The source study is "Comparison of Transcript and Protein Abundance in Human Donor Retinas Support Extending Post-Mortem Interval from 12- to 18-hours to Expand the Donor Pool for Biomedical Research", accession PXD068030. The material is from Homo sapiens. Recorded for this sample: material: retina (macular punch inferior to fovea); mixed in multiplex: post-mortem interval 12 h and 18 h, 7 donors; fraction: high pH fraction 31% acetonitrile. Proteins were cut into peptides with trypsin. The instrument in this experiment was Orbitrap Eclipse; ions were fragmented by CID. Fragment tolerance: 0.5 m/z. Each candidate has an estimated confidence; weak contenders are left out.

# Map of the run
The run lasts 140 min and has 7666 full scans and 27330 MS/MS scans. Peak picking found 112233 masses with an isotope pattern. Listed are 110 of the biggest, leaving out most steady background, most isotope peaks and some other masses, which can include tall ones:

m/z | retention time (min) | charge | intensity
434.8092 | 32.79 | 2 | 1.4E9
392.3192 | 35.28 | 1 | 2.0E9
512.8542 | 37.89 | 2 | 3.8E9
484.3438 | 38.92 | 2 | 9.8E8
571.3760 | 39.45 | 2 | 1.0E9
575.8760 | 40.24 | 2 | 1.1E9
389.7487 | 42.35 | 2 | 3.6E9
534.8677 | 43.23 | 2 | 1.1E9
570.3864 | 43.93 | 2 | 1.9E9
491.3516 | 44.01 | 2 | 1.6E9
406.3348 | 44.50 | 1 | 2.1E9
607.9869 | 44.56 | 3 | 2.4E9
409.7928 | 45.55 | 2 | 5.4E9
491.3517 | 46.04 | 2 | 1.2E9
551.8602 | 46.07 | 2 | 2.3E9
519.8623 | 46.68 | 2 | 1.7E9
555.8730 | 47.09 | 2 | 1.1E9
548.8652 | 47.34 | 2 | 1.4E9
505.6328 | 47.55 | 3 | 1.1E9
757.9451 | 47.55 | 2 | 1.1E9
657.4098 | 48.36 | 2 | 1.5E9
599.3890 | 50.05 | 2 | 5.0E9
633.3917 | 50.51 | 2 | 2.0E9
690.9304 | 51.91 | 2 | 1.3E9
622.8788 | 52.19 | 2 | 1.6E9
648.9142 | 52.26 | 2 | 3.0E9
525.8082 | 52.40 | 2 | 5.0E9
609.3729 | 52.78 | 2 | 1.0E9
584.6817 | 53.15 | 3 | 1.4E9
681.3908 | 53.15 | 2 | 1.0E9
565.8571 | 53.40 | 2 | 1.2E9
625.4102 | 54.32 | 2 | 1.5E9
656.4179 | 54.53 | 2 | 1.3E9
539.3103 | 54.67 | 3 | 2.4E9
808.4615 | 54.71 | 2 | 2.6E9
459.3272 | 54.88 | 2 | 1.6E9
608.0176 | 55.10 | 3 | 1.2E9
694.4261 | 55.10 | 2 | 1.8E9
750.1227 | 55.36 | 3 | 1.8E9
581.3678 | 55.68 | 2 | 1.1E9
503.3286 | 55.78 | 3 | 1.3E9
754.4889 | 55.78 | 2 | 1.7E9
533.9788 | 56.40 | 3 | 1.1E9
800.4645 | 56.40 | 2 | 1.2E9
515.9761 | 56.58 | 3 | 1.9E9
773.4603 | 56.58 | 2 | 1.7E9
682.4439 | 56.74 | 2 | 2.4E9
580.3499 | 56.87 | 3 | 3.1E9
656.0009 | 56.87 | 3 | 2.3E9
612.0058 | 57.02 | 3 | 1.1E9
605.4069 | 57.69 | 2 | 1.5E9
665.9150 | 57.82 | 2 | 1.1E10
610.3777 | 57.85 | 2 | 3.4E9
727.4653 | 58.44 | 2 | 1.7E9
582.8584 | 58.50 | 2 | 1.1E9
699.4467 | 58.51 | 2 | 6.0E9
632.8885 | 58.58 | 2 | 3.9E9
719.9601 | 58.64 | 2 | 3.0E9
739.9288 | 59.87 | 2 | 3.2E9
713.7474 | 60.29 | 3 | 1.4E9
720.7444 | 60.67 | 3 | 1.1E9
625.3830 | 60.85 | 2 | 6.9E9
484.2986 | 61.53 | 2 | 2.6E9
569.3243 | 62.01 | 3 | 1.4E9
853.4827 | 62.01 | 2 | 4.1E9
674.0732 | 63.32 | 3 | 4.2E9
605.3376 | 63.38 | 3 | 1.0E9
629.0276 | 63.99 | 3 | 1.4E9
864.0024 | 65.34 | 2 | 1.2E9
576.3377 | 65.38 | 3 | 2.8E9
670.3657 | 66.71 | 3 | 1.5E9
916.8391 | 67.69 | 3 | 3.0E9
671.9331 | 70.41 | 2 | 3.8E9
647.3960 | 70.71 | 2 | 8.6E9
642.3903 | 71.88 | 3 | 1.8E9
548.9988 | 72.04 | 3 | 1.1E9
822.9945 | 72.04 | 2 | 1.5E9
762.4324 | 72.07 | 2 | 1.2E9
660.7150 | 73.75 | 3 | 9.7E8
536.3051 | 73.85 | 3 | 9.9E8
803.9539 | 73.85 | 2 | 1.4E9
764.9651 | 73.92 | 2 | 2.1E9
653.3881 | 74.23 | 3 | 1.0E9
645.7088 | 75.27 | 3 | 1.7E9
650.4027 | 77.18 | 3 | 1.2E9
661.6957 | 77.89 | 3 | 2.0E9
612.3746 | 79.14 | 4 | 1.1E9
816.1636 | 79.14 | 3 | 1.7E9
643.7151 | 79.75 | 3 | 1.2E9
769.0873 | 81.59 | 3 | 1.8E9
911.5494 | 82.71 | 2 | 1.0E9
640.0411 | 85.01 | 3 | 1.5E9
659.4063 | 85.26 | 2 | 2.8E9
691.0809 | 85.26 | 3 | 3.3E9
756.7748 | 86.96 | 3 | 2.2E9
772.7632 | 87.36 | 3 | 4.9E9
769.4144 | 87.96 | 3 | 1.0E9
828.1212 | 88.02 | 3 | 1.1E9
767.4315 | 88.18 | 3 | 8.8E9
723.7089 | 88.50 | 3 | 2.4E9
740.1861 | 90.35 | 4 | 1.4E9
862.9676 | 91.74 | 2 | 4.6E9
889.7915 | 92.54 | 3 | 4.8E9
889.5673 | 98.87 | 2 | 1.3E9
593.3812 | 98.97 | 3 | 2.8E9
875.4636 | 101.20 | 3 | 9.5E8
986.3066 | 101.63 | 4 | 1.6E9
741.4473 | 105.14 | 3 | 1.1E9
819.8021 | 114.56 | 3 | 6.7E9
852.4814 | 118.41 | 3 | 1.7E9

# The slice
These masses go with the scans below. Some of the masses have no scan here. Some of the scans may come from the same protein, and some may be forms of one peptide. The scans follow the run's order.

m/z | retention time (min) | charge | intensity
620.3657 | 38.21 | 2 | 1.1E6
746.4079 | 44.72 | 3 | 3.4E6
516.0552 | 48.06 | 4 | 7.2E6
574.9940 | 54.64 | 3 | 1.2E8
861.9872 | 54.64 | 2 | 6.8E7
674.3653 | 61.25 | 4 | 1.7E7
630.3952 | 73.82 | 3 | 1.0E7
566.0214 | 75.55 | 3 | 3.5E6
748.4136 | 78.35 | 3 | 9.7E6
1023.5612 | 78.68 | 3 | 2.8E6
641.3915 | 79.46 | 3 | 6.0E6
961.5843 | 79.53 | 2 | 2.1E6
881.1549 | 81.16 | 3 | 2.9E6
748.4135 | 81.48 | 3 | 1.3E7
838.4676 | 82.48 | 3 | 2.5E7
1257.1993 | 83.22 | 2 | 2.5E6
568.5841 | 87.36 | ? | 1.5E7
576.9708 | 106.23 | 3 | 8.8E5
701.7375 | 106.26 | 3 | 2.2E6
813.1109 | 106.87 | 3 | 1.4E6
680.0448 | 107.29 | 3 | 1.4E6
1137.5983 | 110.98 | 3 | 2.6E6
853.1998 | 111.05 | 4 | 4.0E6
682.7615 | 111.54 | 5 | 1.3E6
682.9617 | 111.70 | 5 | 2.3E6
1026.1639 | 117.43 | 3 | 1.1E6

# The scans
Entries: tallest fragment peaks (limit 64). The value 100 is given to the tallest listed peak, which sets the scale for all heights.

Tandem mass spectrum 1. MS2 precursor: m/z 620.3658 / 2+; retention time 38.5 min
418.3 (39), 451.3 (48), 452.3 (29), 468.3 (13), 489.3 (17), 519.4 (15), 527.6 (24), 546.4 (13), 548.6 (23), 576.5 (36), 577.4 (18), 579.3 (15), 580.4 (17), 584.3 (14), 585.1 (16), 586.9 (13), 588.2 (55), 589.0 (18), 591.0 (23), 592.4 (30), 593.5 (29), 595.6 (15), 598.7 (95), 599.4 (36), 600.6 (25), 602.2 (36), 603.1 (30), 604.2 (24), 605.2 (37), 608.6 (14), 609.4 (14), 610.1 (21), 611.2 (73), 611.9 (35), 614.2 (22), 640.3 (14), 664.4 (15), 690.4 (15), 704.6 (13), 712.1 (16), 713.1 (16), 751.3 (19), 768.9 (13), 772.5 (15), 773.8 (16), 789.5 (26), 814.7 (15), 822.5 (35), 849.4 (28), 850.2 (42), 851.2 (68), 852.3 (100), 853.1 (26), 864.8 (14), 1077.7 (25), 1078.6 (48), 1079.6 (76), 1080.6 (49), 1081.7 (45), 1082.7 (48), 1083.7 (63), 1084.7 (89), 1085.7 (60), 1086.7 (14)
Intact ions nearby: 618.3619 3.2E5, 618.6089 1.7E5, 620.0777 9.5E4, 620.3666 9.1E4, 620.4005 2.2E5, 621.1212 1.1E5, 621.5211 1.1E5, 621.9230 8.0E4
Peak assignments: -
ID: not identified

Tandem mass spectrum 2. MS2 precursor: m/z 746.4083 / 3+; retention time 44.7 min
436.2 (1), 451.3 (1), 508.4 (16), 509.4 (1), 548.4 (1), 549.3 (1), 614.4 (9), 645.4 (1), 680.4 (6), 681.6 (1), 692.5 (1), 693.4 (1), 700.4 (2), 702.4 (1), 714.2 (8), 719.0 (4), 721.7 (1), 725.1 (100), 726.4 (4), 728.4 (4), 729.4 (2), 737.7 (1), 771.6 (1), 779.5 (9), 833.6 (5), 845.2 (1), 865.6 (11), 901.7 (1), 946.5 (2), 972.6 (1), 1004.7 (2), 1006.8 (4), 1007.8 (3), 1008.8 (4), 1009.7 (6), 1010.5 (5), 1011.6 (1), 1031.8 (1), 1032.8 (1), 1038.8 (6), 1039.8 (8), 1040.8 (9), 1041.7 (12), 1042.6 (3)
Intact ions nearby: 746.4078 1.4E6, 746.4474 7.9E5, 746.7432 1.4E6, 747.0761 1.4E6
Peak assignments:
mz,ion
508.4,y2
509.4,y2 13C
614.4,y6++
680.4,y4
681.6,y4 13C
700.4,y8++
779.5,b9++
865.6,b11++
ID: (tmtpro)-MLM(ox)AAGDK(tmtpro)DGDGK(tmtpro)
Probability: 0.98

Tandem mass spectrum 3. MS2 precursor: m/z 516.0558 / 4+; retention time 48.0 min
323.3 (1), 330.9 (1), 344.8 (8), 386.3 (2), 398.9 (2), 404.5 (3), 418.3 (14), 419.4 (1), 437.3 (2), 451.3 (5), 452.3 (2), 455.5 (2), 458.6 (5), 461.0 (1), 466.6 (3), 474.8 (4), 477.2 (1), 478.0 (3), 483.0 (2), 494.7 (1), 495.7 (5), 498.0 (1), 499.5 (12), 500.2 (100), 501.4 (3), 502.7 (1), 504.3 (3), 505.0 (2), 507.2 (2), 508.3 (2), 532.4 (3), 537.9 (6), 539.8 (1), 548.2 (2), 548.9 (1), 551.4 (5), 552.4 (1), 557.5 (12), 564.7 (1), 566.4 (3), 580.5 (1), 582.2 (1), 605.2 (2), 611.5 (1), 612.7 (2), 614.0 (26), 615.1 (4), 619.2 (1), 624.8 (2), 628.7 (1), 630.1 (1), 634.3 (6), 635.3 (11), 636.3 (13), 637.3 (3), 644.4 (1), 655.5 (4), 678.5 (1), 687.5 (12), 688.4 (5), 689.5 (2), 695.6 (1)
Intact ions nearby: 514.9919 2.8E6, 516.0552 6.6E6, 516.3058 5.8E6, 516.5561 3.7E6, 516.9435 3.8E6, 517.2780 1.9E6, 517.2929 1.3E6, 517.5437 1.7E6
Peak assignments:
mz,ion
418.3,b4++
451.3,y1
474.8,b5++
499.5,b7+++
500.2,y3++
551.4,b2
552.4,b2 13C
557.5,y4++
566.4,y2
614.0,y5++
687.5,y6++
ID: (tmtpro)-VFHM(ox)LDK(tmtpro)DK(tmtpro)
Probability: 0.99

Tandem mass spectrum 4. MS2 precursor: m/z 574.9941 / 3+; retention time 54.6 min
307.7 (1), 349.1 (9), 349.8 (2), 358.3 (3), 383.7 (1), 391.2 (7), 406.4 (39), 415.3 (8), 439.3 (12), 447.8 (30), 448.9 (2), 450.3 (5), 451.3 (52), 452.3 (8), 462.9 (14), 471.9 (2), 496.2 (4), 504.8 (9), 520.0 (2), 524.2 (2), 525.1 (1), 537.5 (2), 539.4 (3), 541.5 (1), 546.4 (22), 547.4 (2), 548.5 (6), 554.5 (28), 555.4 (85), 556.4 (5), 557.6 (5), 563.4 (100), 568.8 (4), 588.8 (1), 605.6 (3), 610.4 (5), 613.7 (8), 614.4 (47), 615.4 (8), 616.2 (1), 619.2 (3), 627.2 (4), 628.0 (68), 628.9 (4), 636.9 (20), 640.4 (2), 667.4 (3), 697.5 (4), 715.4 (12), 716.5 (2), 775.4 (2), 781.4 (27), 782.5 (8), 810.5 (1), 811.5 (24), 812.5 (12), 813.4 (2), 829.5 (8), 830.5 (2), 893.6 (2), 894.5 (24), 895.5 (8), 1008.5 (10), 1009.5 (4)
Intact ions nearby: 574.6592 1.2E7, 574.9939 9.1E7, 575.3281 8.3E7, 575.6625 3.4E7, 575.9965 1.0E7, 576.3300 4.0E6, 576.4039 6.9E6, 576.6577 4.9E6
Peak assignments:
mz,ion
358.3,y3++
391.2,b5++
415.3,y4++
447.8,b6++
451.3,y1
452.3,y1 13C
462.9,y5-H2O++
471.9,y5++
504.8,b7++
539.4,b2
546.4,b8-H2O++
555.4,b8++
610.4,b3
614.4,y2
615.4,y2 13C
628.0,b9-H2O++
636.9,b9++
667.4,b4
697.5,y3-H2O
715.4,y3
716.5,y3 13C
781.4,b5
782.5,b5 13C
811.5,y4-H2O
829.5,y4
830.5,y4 13C
894.5,b6
895.5,b6 13C
1008.5,b7
1009.5,b7 13C
ID: (tmtpro)-SFAGNLNTYK(tmtpro)
Probability: 0.99

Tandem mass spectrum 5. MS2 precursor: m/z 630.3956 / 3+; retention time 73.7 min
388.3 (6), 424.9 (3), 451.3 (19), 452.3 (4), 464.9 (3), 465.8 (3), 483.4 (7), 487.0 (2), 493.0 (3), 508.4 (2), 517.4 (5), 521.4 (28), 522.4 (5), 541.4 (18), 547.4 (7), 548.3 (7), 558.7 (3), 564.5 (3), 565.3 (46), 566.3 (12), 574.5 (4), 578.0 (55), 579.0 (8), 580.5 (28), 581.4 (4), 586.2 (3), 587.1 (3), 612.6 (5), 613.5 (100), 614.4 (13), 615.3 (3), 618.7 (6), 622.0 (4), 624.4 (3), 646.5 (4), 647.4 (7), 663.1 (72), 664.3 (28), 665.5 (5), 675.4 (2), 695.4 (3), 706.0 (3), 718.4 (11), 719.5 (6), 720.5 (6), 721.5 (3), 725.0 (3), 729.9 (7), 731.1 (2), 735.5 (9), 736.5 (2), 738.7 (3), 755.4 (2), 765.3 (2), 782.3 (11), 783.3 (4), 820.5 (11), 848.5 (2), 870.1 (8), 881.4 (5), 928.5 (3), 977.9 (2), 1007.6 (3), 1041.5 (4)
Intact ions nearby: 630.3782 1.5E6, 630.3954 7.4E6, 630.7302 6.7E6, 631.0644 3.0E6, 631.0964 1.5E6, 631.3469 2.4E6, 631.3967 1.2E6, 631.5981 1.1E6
Peak assignments:
mz,ion
451.3,y1
452.3,y1 13C
521.4,b7++
548.3,y2-NH3
565.3,y2
566.3,y2 13C
578.0,b8++
613.5,b9++
647.4,y3-NH3
663.1,b10++
718.4,b4
719.5,b4 13C
735.5,y4
736.5,y4 13C
848.5,y5
928.5,b6
1041.5,b7
ID: (tmtpro)-DAQVPIILAVNK(tmtpro)
Probability: 0.99

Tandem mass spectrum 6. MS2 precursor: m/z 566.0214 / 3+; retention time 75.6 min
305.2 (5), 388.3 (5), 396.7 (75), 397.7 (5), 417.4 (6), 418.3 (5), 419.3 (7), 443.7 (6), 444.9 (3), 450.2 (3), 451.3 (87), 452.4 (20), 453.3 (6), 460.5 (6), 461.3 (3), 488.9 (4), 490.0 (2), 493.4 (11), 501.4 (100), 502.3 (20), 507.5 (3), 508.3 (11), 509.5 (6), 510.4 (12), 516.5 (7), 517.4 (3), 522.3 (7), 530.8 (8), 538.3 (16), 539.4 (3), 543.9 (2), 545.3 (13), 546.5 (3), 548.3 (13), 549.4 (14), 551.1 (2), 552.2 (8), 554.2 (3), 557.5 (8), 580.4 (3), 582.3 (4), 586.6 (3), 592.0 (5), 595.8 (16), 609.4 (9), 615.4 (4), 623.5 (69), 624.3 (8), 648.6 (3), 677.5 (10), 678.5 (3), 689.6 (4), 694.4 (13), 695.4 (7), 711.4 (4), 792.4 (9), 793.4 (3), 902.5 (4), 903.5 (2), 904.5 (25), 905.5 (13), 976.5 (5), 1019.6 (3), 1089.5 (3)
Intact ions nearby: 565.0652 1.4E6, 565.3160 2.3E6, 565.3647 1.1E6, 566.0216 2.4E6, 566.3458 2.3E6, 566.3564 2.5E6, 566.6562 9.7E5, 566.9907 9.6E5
Peak assignments:
mz,ion
451.3,y1
452.4,y1 13C
488.9,y6++
501.4,b7-H2O++
510.4,b7++
538.3,y7++
595.8,y8++
623.5,b9++
677.5,y3
678.5,y3 13C
1019.6,b7
ID: (tmtpro)-DSNVLSVIIK(tmtpro)
Probability: 0.98

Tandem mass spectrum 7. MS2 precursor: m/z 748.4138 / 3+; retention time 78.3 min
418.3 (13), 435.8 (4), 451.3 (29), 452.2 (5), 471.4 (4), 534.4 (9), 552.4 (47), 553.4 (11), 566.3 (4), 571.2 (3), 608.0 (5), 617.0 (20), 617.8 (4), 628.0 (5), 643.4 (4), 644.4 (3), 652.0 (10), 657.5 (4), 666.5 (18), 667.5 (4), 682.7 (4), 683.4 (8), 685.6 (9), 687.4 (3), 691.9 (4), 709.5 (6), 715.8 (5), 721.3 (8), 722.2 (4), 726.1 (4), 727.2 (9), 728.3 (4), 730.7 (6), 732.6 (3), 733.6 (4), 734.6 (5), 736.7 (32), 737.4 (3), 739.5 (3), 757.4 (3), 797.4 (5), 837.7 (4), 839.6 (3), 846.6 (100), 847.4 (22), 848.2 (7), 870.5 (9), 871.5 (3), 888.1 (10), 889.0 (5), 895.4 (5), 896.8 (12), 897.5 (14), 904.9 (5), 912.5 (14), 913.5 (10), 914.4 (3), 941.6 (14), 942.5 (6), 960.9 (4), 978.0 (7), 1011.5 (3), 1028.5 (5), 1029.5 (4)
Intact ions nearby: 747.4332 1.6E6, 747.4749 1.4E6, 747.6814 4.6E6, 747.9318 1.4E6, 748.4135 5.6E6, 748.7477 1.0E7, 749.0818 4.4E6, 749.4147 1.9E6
Peak assignments:
mz,ion
418.3,b1
451.3,y1
452.2,y1 13C
534.4,b8-H2O++ or y2-H2O
552.4,y2
553.4,y2 13C
617.0,b9++
652.0,y9++
666.5,b10++
683.4,y3
687.4,y10++
757.4,b4
797.4,y4
846.6,b13++
870.5,b5
871.5,b5 13C
888.1,b14-H2O++
895.4,y5-NH3
912.5,y5
941.6,b6
942.5,b6 13C
1011.5,y6
1028.5,b7
1029.5,b7 13C
ID: (tmtpro)-IPELLASGM(ox)VDNMTK(tmtpro)
Probability: 0.99

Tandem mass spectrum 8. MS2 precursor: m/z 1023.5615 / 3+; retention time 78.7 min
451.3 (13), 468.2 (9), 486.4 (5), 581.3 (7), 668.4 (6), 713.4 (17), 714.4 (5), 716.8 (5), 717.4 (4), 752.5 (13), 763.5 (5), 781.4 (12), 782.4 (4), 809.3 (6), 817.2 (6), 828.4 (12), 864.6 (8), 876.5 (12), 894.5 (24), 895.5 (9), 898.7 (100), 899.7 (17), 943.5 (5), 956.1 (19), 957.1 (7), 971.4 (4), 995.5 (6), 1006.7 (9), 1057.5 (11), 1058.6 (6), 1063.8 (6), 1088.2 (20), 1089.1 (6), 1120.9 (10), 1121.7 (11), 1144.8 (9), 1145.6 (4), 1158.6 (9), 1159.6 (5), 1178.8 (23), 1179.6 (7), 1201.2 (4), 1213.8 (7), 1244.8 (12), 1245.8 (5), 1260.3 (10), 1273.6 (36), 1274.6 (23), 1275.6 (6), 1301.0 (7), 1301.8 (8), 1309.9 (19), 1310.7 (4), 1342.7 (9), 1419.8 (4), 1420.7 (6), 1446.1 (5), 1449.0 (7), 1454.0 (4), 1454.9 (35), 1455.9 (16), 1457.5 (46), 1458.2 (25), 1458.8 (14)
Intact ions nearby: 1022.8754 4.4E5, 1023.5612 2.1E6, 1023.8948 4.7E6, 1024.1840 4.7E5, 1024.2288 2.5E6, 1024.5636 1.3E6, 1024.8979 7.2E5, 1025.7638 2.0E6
Peak assignments:
mz,ion
451.3,y1
468.2,b1
581.3,b2
668.4,b3
713.4,y3
714.4,y3 13C
752.5,y8++
781.4,b4
782.4,b4 13C
828.4,y4
876.5,b5-H2O
894.5,b5
895.5,b5 13C
898.7,y10++
943.5,y5
956.1,y11++
1006.7,y12++
1057.5,b6
1058.6,b6 13C
1063.8,b13++
1088.2,y13++
1120.9,b14++
1144.8,y14++
1158.6,b7
1159.6,b7 13C
1178.8,b15++
1201.2,y15++
1244.8,y16++
1260.3,b16++
1273.6,b8
1274.6,b8 13C
1309.9,b17++
ID: (tmtpro)-YISLIYTN(deam)YEAGK(tmtpro)DDYVK(tmtpro)
Probability: 0.99

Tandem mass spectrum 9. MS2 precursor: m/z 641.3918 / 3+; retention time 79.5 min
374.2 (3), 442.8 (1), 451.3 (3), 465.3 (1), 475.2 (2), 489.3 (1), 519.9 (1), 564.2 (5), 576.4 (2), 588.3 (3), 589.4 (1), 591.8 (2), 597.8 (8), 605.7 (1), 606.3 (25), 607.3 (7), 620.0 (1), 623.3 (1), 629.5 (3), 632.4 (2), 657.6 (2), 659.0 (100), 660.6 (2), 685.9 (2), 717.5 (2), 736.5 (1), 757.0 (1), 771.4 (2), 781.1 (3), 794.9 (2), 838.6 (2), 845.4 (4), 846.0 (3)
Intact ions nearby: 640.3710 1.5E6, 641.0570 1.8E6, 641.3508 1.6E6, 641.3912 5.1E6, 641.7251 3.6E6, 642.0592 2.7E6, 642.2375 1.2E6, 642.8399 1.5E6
Peak assignments:
mz,ion
576.4,y7++
588.3,y5-H2O
589.4,y5-H2O 13C
606.3,y5
607.3,y5 13C
659.0,b7++
781.1,b9++
845.4,b10++
ID: (tmtpro)-ALPGQLK(tmtpro)PFETL
Probability: 0.99

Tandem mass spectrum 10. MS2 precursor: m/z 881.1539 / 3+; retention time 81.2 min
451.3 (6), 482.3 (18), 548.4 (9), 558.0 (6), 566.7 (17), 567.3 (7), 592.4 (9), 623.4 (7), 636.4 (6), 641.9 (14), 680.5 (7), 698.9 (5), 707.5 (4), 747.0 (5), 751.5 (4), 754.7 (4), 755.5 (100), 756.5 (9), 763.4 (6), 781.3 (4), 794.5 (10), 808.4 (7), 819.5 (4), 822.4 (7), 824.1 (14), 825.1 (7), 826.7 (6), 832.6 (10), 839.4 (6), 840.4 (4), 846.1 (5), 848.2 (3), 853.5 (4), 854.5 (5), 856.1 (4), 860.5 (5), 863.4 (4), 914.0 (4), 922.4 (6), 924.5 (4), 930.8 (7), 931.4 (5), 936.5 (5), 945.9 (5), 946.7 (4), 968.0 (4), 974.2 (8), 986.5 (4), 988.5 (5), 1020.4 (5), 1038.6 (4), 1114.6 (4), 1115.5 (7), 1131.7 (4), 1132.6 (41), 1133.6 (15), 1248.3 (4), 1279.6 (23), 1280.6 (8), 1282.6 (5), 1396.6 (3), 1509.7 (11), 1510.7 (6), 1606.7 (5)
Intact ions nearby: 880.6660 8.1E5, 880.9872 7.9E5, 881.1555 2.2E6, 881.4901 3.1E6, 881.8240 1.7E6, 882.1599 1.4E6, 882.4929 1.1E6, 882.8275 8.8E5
Peak assignments:
mz,ion
566.7,y8++
592.4,b8++
623.4,y9++
641.9,b9++
680.5,y10++
698.9,b10++
707.5,b4
751.5,y4
755.5,b11++
794.5,b5
808.4,y5
860.5,b13++
922.4,y6
924.5,y14++
968.0,y15++
1020.4,b7
1114.6,y8-H2O
1132.6,y8
1248.3,b18++
1282.6,b9
1396.6,b10
1509.7,b11
1510.7,b11 13C
1606.7,b12
ID: (tmtpro)-AFLASPEYVNLPINGN(deam)GK(tmtpro)Q
Probability: 0.95

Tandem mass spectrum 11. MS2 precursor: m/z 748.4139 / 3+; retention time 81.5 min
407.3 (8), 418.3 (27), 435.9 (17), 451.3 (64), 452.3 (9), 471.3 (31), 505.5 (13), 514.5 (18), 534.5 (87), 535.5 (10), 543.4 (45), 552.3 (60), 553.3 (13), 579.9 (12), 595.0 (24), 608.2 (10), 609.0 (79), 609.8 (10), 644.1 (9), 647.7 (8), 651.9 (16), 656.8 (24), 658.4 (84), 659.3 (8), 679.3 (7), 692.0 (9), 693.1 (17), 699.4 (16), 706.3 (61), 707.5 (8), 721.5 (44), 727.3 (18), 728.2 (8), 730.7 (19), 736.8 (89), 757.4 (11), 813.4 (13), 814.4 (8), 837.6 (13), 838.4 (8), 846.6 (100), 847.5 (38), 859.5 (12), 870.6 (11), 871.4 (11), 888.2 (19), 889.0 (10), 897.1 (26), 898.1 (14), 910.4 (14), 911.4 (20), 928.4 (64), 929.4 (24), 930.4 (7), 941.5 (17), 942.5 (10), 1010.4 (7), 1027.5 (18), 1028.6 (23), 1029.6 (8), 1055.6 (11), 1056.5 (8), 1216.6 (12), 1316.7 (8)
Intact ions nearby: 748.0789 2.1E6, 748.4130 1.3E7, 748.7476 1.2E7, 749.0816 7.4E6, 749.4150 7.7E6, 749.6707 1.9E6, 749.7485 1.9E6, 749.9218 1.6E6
The same precursor as scan 7, but 3 min later. A modification may sit on another residue here, which would move the fragments between the two sites. The peaks in common include scan 7's b4, b5, b6, b7, b13++, y1, y2 and y9++.
Peak assignments:
mz,ion
407.3,y4++
418.3,b1
451.3,y1
452.3,y1 13C
471.3,b6++
534.5,b8-H2O++
543.4,b8++
552.3,y2
553.3,y2 13C
579.9,y7++
608.2,y8++
609.0,b9++
651.9,y9++
658.4,b10++
699.4,y3
757.4,b4
813.4,y4
814.4,y4 13C
837.6,b13-H2O++
846.6,b13++
870.6,b5
897.1,b14++
911.4,y5-NH3
928.4,y5
929.4,y5 13C
941.5,b6
942.5,b6 13C
1010.4,y6-NH3
1027.5,y6
1028.6,b7
1029.6,b7 13C
1216.6,b9
ID: (tmtpro)-IPELLASGMVDNM(ox)TK(tmtpro)
Probability: 0.99

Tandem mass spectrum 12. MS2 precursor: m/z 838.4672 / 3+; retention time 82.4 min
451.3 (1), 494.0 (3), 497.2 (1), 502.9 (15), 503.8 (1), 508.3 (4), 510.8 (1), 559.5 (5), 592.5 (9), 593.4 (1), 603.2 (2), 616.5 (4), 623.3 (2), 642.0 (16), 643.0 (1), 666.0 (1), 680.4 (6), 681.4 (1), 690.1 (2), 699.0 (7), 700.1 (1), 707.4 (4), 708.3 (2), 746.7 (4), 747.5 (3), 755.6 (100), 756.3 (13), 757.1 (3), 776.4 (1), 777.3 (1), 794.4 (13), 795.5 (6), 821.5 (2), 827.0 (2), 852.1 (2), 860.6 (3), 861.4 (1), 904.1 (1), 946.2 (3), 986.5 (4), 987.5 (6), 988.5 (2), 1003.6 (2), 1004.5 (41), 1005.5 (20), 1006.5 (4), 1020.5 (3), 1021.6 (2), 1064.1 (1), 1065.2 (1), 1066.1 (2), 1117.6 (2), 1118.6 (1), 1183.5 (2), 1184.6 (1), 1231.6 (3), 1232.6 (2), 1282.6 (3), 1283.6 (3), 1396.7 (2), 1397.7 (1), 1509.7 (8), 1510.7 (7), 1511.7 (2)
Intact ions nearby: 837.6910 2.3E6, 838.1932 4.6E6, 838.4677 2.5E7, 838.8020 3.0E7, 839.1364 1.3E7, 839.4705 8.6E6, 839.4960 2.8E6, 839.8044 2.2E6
Against scan 10, this peptide measures about 128.06 Da lighter. Recurring here: scan 10's b7, b8++, b9, b9++, b10, b10++, b11 and b11++. Moved by the same mass, divided by the ion's charge: scan 10's y5 to 680.4 (y4 here), y8 to 1004.5 (y7 here), y8++ to 502.9 (y7++ here), y9++ to 559.5 (y8++ here), y10++ to 616.5 (y9++ here).
Peak assignments:
mz,ion
502.9,y7++
508.3,y2
559.5,y8++
592.5,b8++
616.5,y9++
642.0,b9++
680.4,y4
681.4,y4 13C
690.1,b10-H2O++
699.0,b10++
707.4,b4
708.3,b4 13C
755.6,b11++
794.4,y5 or b5
946.2,b15++
986.5,y7-H2O
1004.5,y7
1005.5,y7 13C
1020.5,b7
1021.6,b7 13C
1117.6,y8
1118.6,y8 13C
1231.6,y9
1232.6,y9 13C
1282.6,b9
1283.6,b9 13C
1396.7,b10
1397.7,b10 13C
1509.7,b11
1510.7,b11 13C
ID: (tmtpro)-AFLASPEYVNLPINGN(deam)GK(tmtpro)
Probability: 0.98

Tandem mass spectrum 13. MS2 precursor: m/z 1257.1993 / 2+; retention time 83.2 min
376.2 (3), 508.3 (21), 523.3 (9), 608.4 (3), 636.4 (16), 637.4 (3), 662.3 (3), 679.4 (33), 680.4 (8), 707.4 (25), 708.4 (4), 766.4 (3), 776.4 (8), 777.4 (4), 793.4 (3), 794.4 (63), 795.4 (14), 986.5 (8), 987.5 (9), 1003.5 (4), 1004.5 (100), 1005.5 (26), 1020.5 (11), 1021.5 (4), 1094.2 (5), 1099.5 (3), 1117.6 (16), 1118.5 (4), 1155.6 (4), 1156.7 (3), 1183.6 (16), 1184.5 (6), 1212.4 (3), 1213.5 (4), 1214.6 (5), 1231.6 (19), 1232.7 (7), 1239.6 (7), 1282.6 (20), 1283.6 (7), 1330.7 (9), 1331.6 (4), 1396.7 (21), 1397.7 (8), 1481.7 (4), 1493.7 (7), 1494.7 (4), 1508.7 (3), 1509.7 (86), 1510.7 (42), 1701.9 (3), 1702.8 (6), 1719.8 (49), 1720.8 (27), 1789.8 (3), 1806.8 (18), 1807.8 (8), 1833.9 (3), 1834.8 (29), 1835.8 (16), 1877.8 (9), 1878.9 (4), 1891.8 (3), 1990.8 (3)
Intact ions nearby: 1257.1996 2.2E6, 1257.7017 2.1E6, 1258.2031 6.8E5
Peak assignments: -
ID: no confident match

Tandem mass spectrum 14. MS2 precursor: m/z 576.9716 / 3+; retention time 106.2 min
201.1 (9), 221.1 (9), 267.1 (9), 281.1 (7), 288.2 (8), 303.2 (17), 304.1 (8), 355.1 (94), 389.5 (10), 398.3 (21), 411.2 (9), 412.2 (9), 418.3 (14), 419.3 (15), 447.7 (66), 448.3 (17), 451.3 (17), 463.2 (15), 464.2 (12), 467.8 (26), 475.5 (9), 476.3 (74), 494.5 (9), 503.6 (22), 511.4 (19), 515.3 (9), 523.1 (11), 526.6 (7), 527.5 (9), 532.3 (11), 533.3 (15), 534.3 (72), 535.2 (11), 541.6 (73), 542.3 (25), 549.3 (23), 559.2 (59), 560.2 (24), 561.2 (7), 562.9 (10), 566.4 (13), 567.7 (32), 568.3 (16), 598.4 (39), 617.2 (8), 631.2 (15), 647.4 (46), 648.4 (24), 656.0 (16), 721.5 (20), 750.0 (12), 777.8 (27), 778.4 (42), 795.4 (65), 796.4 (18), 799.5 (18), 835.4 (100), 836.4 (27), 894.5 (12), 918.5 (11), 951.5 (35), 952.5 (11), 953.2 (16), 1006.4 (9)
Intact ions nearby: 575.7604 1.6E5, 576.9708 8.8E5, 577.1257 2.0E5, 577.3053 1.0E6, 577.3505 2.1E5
Peak assignments:
mz,ion
288.2,y2
418.3,y7++
419.3,y3
476.3,b6++
534.3,y4
535.2,y4 13C
541.6,y9++
598.4,b8++
647.4,y5
656.0,b9++
721.5,b10++
778.4,y6
795.4,b4
796.4,b4 13C
835.4,y7
836.4,y7 13C
894.5,b5
951.5,b6
952.5,b6 13C
ID: (tmtpro)-VDEFVGMLDMLR
Probability: 0.99

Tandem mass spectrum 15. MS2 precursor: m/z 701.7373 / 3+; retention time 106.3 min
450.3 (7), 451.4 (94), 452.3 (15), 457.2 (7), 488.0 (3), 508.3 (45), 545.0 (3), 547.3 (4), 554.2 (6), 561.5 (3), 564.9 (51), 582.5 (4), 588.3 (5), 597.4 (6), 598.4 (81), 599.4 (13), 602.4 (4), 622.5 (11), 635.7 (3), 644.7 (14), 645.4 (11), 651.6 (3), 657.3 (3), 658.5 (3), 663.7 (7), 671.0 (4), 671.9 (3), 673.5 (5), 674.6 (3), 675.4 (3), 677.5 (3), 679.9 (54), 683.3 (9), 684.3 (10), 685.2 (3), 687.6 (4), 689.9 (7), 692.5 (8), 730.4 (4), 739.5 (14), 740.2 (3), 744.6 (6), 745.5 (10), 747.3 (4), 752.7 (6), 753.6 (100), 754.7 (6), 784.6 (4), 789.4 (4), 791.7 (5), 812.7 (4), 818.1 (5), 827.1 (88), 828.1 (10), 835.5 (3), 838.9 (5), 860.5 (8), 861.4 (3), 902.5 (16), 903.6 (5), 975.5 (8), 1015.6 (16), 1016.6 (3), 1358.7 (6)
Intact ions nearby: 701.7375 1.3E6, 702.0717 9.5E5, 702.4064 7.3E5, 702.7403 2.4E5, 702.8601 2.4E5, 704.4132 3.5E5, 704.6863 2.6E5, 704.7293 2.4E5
Peak assignments:
mz,ion
451.4,y1
452.3,y1 13C
508.3,b6++
545.0,y6++
547.3,b2
564.9,b7++
598.4,y2
599.4,y2 13C
622.5,b8++
679.9,b9++
745.5,y3
753.6,b10++
789.4,b4
827.1,b11++
835.5,y11++
860.5,y4
861.4,y4 13C
902.5,b5
903.6,b5 13C
975.5,y5
1015.6,b6
1016.6,b6 13C
1358.7,b9
ID: (tmtpro)-ELQNLLLDDFFK(tmtpro)
Probability: 0.99

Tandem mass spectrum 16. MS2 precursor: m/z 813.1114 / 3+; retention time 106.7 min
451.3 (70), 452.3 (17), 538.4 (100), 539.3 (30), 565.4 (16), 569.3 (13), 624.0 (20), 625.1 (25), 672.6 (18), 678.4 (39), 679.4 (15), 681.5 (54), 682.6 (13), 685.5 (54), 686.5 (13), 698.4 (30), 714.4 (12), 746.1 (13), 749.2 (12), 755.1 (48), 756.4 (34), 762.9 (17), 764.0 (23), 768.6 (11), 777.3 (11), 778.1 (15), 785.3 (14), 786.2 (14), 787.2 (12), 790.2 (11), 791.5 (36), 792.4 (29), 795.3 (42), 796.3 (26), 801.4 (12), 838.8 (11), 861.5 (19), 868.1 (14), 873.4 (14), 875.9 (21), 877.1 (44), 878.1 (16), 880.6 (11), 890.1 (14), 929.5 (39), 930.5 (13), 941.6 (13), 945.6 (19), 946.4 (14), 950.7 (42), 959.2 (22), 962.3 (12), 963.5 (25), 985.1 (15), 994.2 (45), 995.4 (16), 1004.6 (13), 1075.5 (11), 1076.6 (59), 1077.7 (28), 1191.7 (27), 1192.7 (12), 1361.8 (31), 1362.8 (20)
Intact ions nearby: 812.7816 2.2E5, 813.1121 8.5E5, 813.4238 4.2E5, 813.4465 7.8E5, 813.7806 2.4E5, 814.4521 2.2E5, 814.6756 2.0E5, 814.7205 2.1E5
Peak assignments:
mz,ion
451.3,y1
538.4,y2
539.3,y2 13C
565.4,b2
624.0,y8++
625.1,b9++
678.4,b3
679.4,b3 13C
681.5,y9++ or b10++
685.5,y3
686.5,y3 13C
746.1,b11-H2O++
755.1,b11++
791.5,b4
795.3,y11++
868.1,b13-H2O++
877.1,b13++
880.6,y13++
929.5,y5
930.5,y5 13C
941.6,b14-H2O++
945.6,b6-H2O
950.7,b14++
963.5,b6
994.2,b15++
1076.6,y6 or b7
1191.7,b8
1192.7,b8 13C
1361.8,b10
1362.8,b10 13C
ID: (tmtpro)-FLILGDIDGLM(ox)DEFSK(tmtpro)
Probability: 0.99

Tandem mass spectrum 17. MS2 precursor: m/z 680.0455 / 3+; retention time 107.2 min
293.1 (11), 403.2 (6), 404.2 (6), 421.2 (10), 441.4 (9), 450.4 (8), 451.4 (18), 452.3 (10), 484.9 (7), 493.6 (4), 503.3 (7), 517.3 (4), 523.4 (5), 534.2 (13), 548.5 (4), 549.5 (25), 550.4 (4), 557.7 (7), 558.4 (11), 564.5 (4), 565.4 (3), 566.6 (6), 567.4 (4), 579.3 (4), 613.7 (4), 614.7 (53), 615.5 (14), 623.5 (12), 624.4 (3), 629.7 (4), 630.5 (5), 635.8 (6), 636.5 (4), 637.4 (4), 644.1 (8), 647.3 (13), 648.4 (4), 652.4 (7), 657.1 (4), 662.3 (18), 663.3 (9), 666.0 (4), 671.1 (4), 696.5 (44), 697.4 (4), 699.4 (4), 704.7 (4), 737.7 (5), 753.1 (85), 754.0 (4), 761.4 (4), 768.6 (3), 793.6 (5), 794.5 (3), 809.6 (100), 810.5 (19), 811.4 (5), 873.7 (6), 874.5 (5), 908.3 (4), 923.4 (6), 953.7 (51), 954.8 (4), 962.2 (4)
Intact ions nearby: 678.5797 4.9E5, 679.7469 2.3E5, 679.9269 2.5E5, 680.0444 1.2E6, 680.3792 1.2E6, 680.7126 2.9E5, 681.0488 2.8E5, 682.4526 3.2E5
Peak assignments:
mz,ion
293.1,y2
403.2,y3-H2O
421.2,y3
450.4,b6++
503.3,b2
517.3,y4-NH3
534.2,y4
549.5,b8-H2O++
558.4,b8++
614.7,b9++
647.3,y5
648.4,y5 13C
696.5,b10++
699.4,b4
753.1,b11++
809.6,b12++
923.4,y7
953.7,b14++
ID: (tmtpro)-VVPVSLSELYLLQC(cam)N
Probability: 0.90

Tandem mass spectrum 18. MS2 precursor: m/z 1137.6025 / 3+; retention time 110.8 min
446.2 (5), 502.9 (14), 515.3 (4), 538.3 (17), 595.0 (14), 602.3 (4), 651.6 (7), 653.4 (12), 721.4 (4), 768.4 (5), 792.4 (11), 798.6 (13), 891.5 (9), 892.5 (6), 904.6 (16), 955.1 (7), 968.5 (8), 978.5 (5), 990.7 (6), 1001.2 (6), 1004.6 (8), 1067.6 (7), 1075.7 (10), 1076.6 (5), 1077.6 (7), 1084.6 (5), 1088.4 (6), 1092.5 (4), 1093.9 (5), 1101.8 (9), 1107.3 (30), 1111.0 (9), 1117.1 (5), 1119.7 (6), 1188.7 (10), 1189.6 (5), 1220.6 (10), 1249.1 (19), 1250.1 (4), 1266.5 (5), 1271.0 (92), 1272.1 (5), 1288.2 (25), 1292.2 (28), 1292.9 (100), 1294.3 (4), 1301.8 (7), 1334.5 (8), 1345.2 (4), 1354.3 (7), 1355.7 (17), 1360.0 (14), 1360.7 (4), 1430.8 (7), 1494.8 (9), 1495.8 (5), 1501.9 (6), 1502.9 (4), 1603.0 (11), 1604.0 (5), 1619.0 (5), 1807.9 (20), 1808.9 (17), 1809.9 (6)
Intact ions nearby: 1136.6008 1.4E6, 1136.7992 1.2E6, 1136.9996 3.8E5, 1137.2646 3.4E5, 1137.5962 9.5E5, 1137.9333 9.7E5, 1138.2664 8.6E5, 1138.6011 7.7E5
Peak assignments:
mz,ion
502.9,b7++
538.3,b8++
595.0,b9++
653.4,y6
721.4,b4
768.4,y7
792.4,b5
798.6,y15++
891.5,b6
892.5,b6 13C
904.6,y17++
955.1,y18++
968.5,y9
990.7,y19++
1004.6,b7
1067.6,y10
1075.7,b8
1076.6,b8 13C
1188.7,b9
1189.6,b9 13C
1301.8,b10
1345.2,y26++
1430.8,b11
1494.8,y14
1495.8,y14 13C
1501.9,b12
1502.9,b12 13C
1603.0,b13
1604.0,b13 13C
1807.9,y17
1808.9,y17 13C
ID: (tmtpro)-MGVEAVIALLEATPDTPAC(cam)VVSLN(deam)GNHAVR picked at isotope +1
Probability: 0.90

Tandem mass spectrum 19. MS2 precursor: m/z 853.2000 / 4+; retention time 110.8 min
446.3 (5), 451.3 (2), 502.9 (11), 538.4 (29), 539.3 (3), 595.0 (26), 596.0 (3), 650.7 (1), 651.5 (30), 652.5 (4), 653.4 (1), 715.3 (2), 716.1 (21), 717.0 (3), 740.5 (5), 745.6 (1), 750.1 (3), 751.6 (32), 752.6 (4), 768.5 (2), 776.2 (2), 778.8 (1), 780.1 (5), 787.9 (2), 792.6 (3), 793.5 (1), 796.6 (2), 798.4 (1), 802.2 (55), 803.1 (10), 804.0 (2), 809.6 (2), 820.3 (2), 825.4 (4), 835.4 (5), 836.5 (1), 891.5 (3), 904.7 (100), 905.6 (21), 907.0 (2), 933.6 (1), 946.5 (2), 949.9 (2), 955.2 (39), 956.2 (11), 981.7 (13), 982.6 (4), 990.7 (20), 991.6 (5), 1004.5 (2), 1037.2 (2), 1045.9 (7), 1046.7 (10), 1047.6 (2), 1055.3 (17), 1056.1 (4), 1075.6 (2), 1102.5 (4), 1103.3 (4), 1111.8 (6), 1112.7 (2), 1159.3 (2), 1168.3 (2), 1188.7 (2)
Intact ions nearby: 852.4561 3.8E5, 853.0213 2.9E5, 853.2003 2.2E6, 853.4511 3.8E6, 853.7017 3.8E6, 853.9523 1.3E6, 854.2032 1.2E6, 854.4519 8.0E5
Peak assignments:
mz,ion
502.9,b7++
538.4,b8++
595.0,b9++
651.5,b10++
716.1,b11++
751.6,b12++
768.5,y7
802.2,b13++
891.5,b6
904.7,y17++
955.2,y18++
981.7,y19-H2O++
990.7,y19++
1055.3,y20++
1111.8,y21++
ID: (tmtpro)-MGVEAVIALLEATPDTPAC(cam)VVSLN(deam)GNHAVR
Probability: 0.80

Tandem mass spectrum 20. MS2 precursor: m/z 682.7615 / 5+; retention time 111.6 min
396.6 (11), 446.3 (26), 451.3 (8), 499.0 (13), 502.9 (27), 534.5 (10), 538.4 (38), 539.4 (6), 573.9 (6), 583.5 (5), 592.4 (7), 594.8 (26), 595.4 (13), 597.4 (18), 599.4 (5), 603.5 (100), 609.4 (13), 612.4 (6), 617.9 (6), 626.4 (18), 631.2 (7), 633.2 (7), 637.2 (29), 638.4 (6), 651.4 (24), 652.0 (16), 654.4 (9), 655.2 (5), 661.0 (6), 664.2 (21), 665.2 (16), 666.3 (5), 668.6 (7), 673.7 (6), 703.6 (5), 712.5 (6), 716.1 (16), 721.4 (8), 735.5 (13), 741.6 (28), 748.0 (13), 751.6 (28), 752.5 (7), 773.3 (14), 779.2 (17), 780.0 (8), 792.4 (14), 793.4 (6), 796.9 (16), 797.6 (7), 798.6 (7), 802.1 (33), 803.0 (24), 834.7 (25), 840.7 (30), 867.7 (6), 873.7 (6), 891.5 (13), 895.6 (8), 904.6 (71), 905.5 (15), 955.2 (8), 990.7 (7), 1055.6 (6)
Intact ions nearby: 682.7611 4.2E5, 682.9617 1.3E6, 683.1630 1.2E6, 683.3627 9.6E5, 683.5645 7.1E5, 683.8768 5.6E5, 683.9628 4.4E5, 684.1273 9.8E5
Peak assignments:
mz,ion
534.5,y10++
538.4,b8++
592.4,b3
597.4,y5
603.5,y17+++
654.4,y6
721.4,b4
741.6,y21+++
748.0,y14++
779.2,y22+++
792.4,b5
793.4,b5 13C
798.6,y15++
802.1,b13++
840.7,y24+++
891.5,b6
904.6,y17++
955.2,y18++
990.7,y19++
ID: (tmtpro)-MGVEAVIALLEATPDTPAC(cam)VVSLNGN(deam)HAVR
Probability: 0.65
Other possibilities: (tmtpro)-MGVEAVIALLEATPDTPAC(cam)VVSLN(deam)GNHAVR, probability 0.20

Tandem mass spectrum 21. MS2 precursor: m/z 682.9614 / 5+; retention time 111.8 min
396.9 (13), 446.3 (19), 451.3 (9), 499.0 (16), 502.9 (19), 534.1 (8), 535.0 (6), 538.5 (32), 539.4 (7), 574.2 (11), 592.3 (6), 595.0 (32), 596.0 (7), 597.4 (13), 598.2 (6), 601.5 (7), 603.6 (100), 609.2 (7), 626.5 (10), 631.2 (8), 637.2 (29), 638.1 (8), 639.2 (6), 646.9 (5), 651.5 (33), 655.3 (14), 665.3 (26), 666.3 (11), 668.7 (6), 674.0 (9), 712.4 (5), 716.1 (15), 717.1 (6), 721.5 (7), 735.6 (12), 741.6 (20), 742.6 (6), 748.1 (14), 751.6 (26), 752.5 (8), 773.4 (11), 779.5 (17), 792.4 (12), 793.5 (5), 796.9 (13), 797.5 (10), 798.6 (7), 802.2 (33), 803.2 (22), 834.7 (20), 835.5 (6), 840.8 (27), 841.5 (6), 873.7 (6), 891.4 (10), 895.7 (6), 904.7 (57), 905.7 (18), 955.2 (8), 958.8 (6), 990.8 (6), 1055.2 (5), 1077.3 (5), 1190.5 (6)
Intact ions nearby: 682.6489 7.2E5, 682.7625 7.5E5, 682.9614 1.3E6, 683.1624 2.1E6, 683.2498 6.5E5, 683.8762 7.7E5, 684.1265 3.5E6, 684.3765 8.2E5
Peak assignments:
mz,ion
538.5,b8++
592.3,b3
595.0,b9++
603.6,y17+++
637.2,y18+++
651.5,b10++
716.1,b11++
721.5,b4
741.6,y21+++
748.1,y14++
792.4,b5
793.5,b5 13C
802.2,b13++
840.8,y24+++
891.4,b6
904.7,y17++
955.2,y18++
958.8,b16++
990.8,y19++
1055.2,y20++
ID: (tmtpro)-MGVEAVIALLEATPDTPAC(cam)VVSLN(deam)GNHAVR picked at isotope +1
Probability: 0.40
Other possibilities: (tmtpro)-MGVEAVIALLEATPDTPAC(cam)VVSLNGN(deam)HAVR picked at isotope +1, probability 0.30

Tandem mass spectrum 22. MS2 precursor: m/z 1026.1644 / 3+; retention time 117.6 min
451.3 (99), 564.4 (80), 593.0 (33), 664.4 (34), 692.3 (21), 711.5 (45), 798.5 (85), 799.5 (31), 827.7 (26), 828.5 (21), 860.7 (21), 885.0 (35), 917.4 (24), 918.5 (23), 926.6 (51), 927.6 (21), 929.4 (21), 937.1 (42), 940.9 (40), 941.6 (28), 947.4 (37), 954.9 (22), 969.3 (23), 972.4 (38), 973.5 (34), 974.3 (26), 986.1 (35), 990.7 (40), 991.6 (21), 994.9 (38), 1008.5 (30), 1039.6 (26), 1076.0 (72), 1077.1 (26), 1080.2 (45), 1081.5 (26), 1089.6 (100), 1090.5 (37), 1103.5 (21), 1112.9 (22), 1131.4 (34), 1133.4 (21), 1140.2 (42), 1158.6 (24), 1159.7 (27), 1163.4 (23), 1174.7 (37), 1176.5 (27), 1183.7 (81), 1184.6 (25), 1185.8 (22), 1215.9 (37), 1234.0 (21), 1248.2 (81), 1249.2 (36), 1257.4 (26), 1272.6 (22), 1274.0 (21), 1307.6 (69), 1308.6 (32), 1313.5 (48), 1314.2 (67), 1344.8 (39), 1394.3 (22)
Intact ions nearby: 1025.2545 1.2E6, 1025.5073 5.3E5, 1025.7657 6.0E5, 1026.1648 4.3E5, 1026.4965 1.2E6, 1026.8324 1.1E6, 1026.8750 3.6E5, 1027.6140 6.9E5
Peak assignments:
mz,ion
451.3,y1
564.4,y2
664.4,b3
711.5,y3
798.5,y4
799.5,y4 13C
926.6,y5
927.6,y5 13C
929.4,b6-H2O
937.1,b15-H2O++
947.4,b6
994.9,y14++
1039.6,y6
1076.0,b17++
1089.6,b8
1090.5,b8 13C
1140.2,b18++
1158.6,y18++ or b9-H2O
1174.7,b19-H2O++
1176.5,b9
1183.7,b19++
1248.2,b20-H2O++
1257.4,b20++
1307.6,b10
1308.6,b10 13C
1313.5,b21++
ID: (tmtpro)-EDDPGEAASMSM(ox)FSDFLQSFLK(tmtpro)
Probability: 0.75
Other possibilities: (tmtpro)-EDDPGEAASM(ox)SMFSDFLQSFLK(tmtpro), probability 0.20

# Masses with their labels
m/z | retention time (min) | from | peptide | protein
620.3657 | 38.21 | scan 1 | unlabelled | -
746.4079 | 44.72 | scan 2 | (tmtpro)-MLM(ox)AAGDK(tmtpro)DGDGK(tmtpro) | PVALB
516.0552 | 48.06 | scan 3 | (tmtpro)-VFHM(ox)LDK(tmtpro)DK(tmtpro) | PVALB
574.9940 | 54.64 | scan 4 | (tmtpro)-SFAGNLNTYK(tmtpro) | PFKP
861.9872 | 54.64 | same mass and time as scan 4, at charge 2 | (tmtpro)-SFAGNLNTYK(tmtpro) | PFKP
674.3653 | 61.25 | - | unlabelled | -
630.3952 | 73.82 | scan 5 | (tmtpro)-DAQVPIILAVNK(tmtpro) | MTIF2
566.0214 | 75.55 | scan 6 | (tmtpro)-DSNVLSVIIK(tmtpro) | MTIF2
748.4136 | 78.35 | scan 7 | (tmtpro)-IPELLASGM(ox)VDNMTK(tmtpro) | SERPINB1
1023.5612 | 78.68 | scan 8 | (tmtpro)-YISLIYTN(deam)YEAGK(tmtpro)DDYVK(tmtpro) | GSTP1
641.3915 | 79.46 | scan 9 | (tmtpro)-ALPGQLK(tmtpro)PFETL | GSTP1
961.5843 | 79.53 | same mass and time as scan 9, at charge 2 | (tmtpro)-ALPGQLK(tmtpro)PFETL | GSTP1
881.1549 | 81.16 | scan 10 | (tmtpro)-AFLASPEYVNLPINGN(deam)GK(tmtpro)Q | GSTP1
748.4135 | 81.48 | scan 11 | (tmtpro)-IPELLASGMVDNM(ox)TK(tmtpro) | SERPINB1
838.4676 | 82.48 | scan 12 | (tmtpro)-AFLASPEYVNLPINGN(deam)GK(tmtpro) | GSTP1
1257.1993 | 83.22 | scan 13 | unlabelled | -
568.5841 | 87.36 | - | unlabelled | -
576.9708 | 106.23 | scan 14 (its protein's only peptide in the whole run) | (tmtpro)-VDEFVGMLDMLR | BLOC1S4 (rests on one peptide)
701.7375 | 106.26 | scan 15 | (tmtpro)-ELQNLLLDDFFK(tmtpro) | PGD
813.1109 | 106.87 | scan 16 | (tmtpro)-FLILGDIDGLM(ox)DEFSK(tmtpro) | NUP107
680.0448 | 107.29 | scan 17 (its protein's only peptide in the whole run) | (tmtpro)-VVPVSLSELYLLQC(cam)N | TANC1 (rests on one peptide)
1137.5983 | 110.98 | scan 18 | (tmtpro)-MGVEAVIALLEATPDTPAC(cam)VVSLN(deam)GNHAVR picked at isotope +1 | PFKP
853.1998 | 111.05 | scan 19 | (tmtpro)-MGVEAVIALLEATPDTPAC(cam)VVSLN(deam)GNHAVR (uncertain) | PFKP, if the peptide is right
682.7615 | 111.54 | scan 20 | (tmtpro)-MGVEAVIALLEATPDTPAC(cam)VVSLNGN(deam)HAVR (site uncertain) | PFKP
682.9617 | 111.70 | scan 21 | (tmtpro)-MGVEAVIALLEATPDTPAC(cam)VVSLN(deam)GNHAVR picked at isotope +1 (only a guess) | PFKP, if the peptide is right
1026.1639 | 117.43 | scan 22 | (tmtpro)-EDDPGEAASMSM(ox)FSDFLQSFLK(tmtpro) (site uncertain) | NUP107

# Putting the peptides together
- Scans 2 and 3: 2 peptides of Parvalbumin alpha (PVALB, P20472). These scans cover residues 47-55 and 85-97 of its 110 residues.
- Scans 4, 18 and 20: 2 peptides of ATP-dependent 6-phosphofructokinase, platelet type (PFKP, Q01813). These scans cover residues 325-354 and 386-395 of its 784 residues. Scans 19 and 21 may belong here too.
- Scans 5 and 6: 2 peptides of Translation initiation factor IF-2, mitochondrial (MTIF2, P46199). These scans cover residues 278-289 and 512-521 of its 727 residues.
- Scans 8, 9, 10 and 12: 4 peptides of Glutathione S-transferase P (GSTP1, P09211). These scans cover residues 104-133 and 192-210 of its 210 residues.
- Scans 16 and 22: 2 peptides of Nuclear pore complex protein Nup107 (NUP107, P57740). These scans cover residues 143-164 and 518-533 of its 925 residues.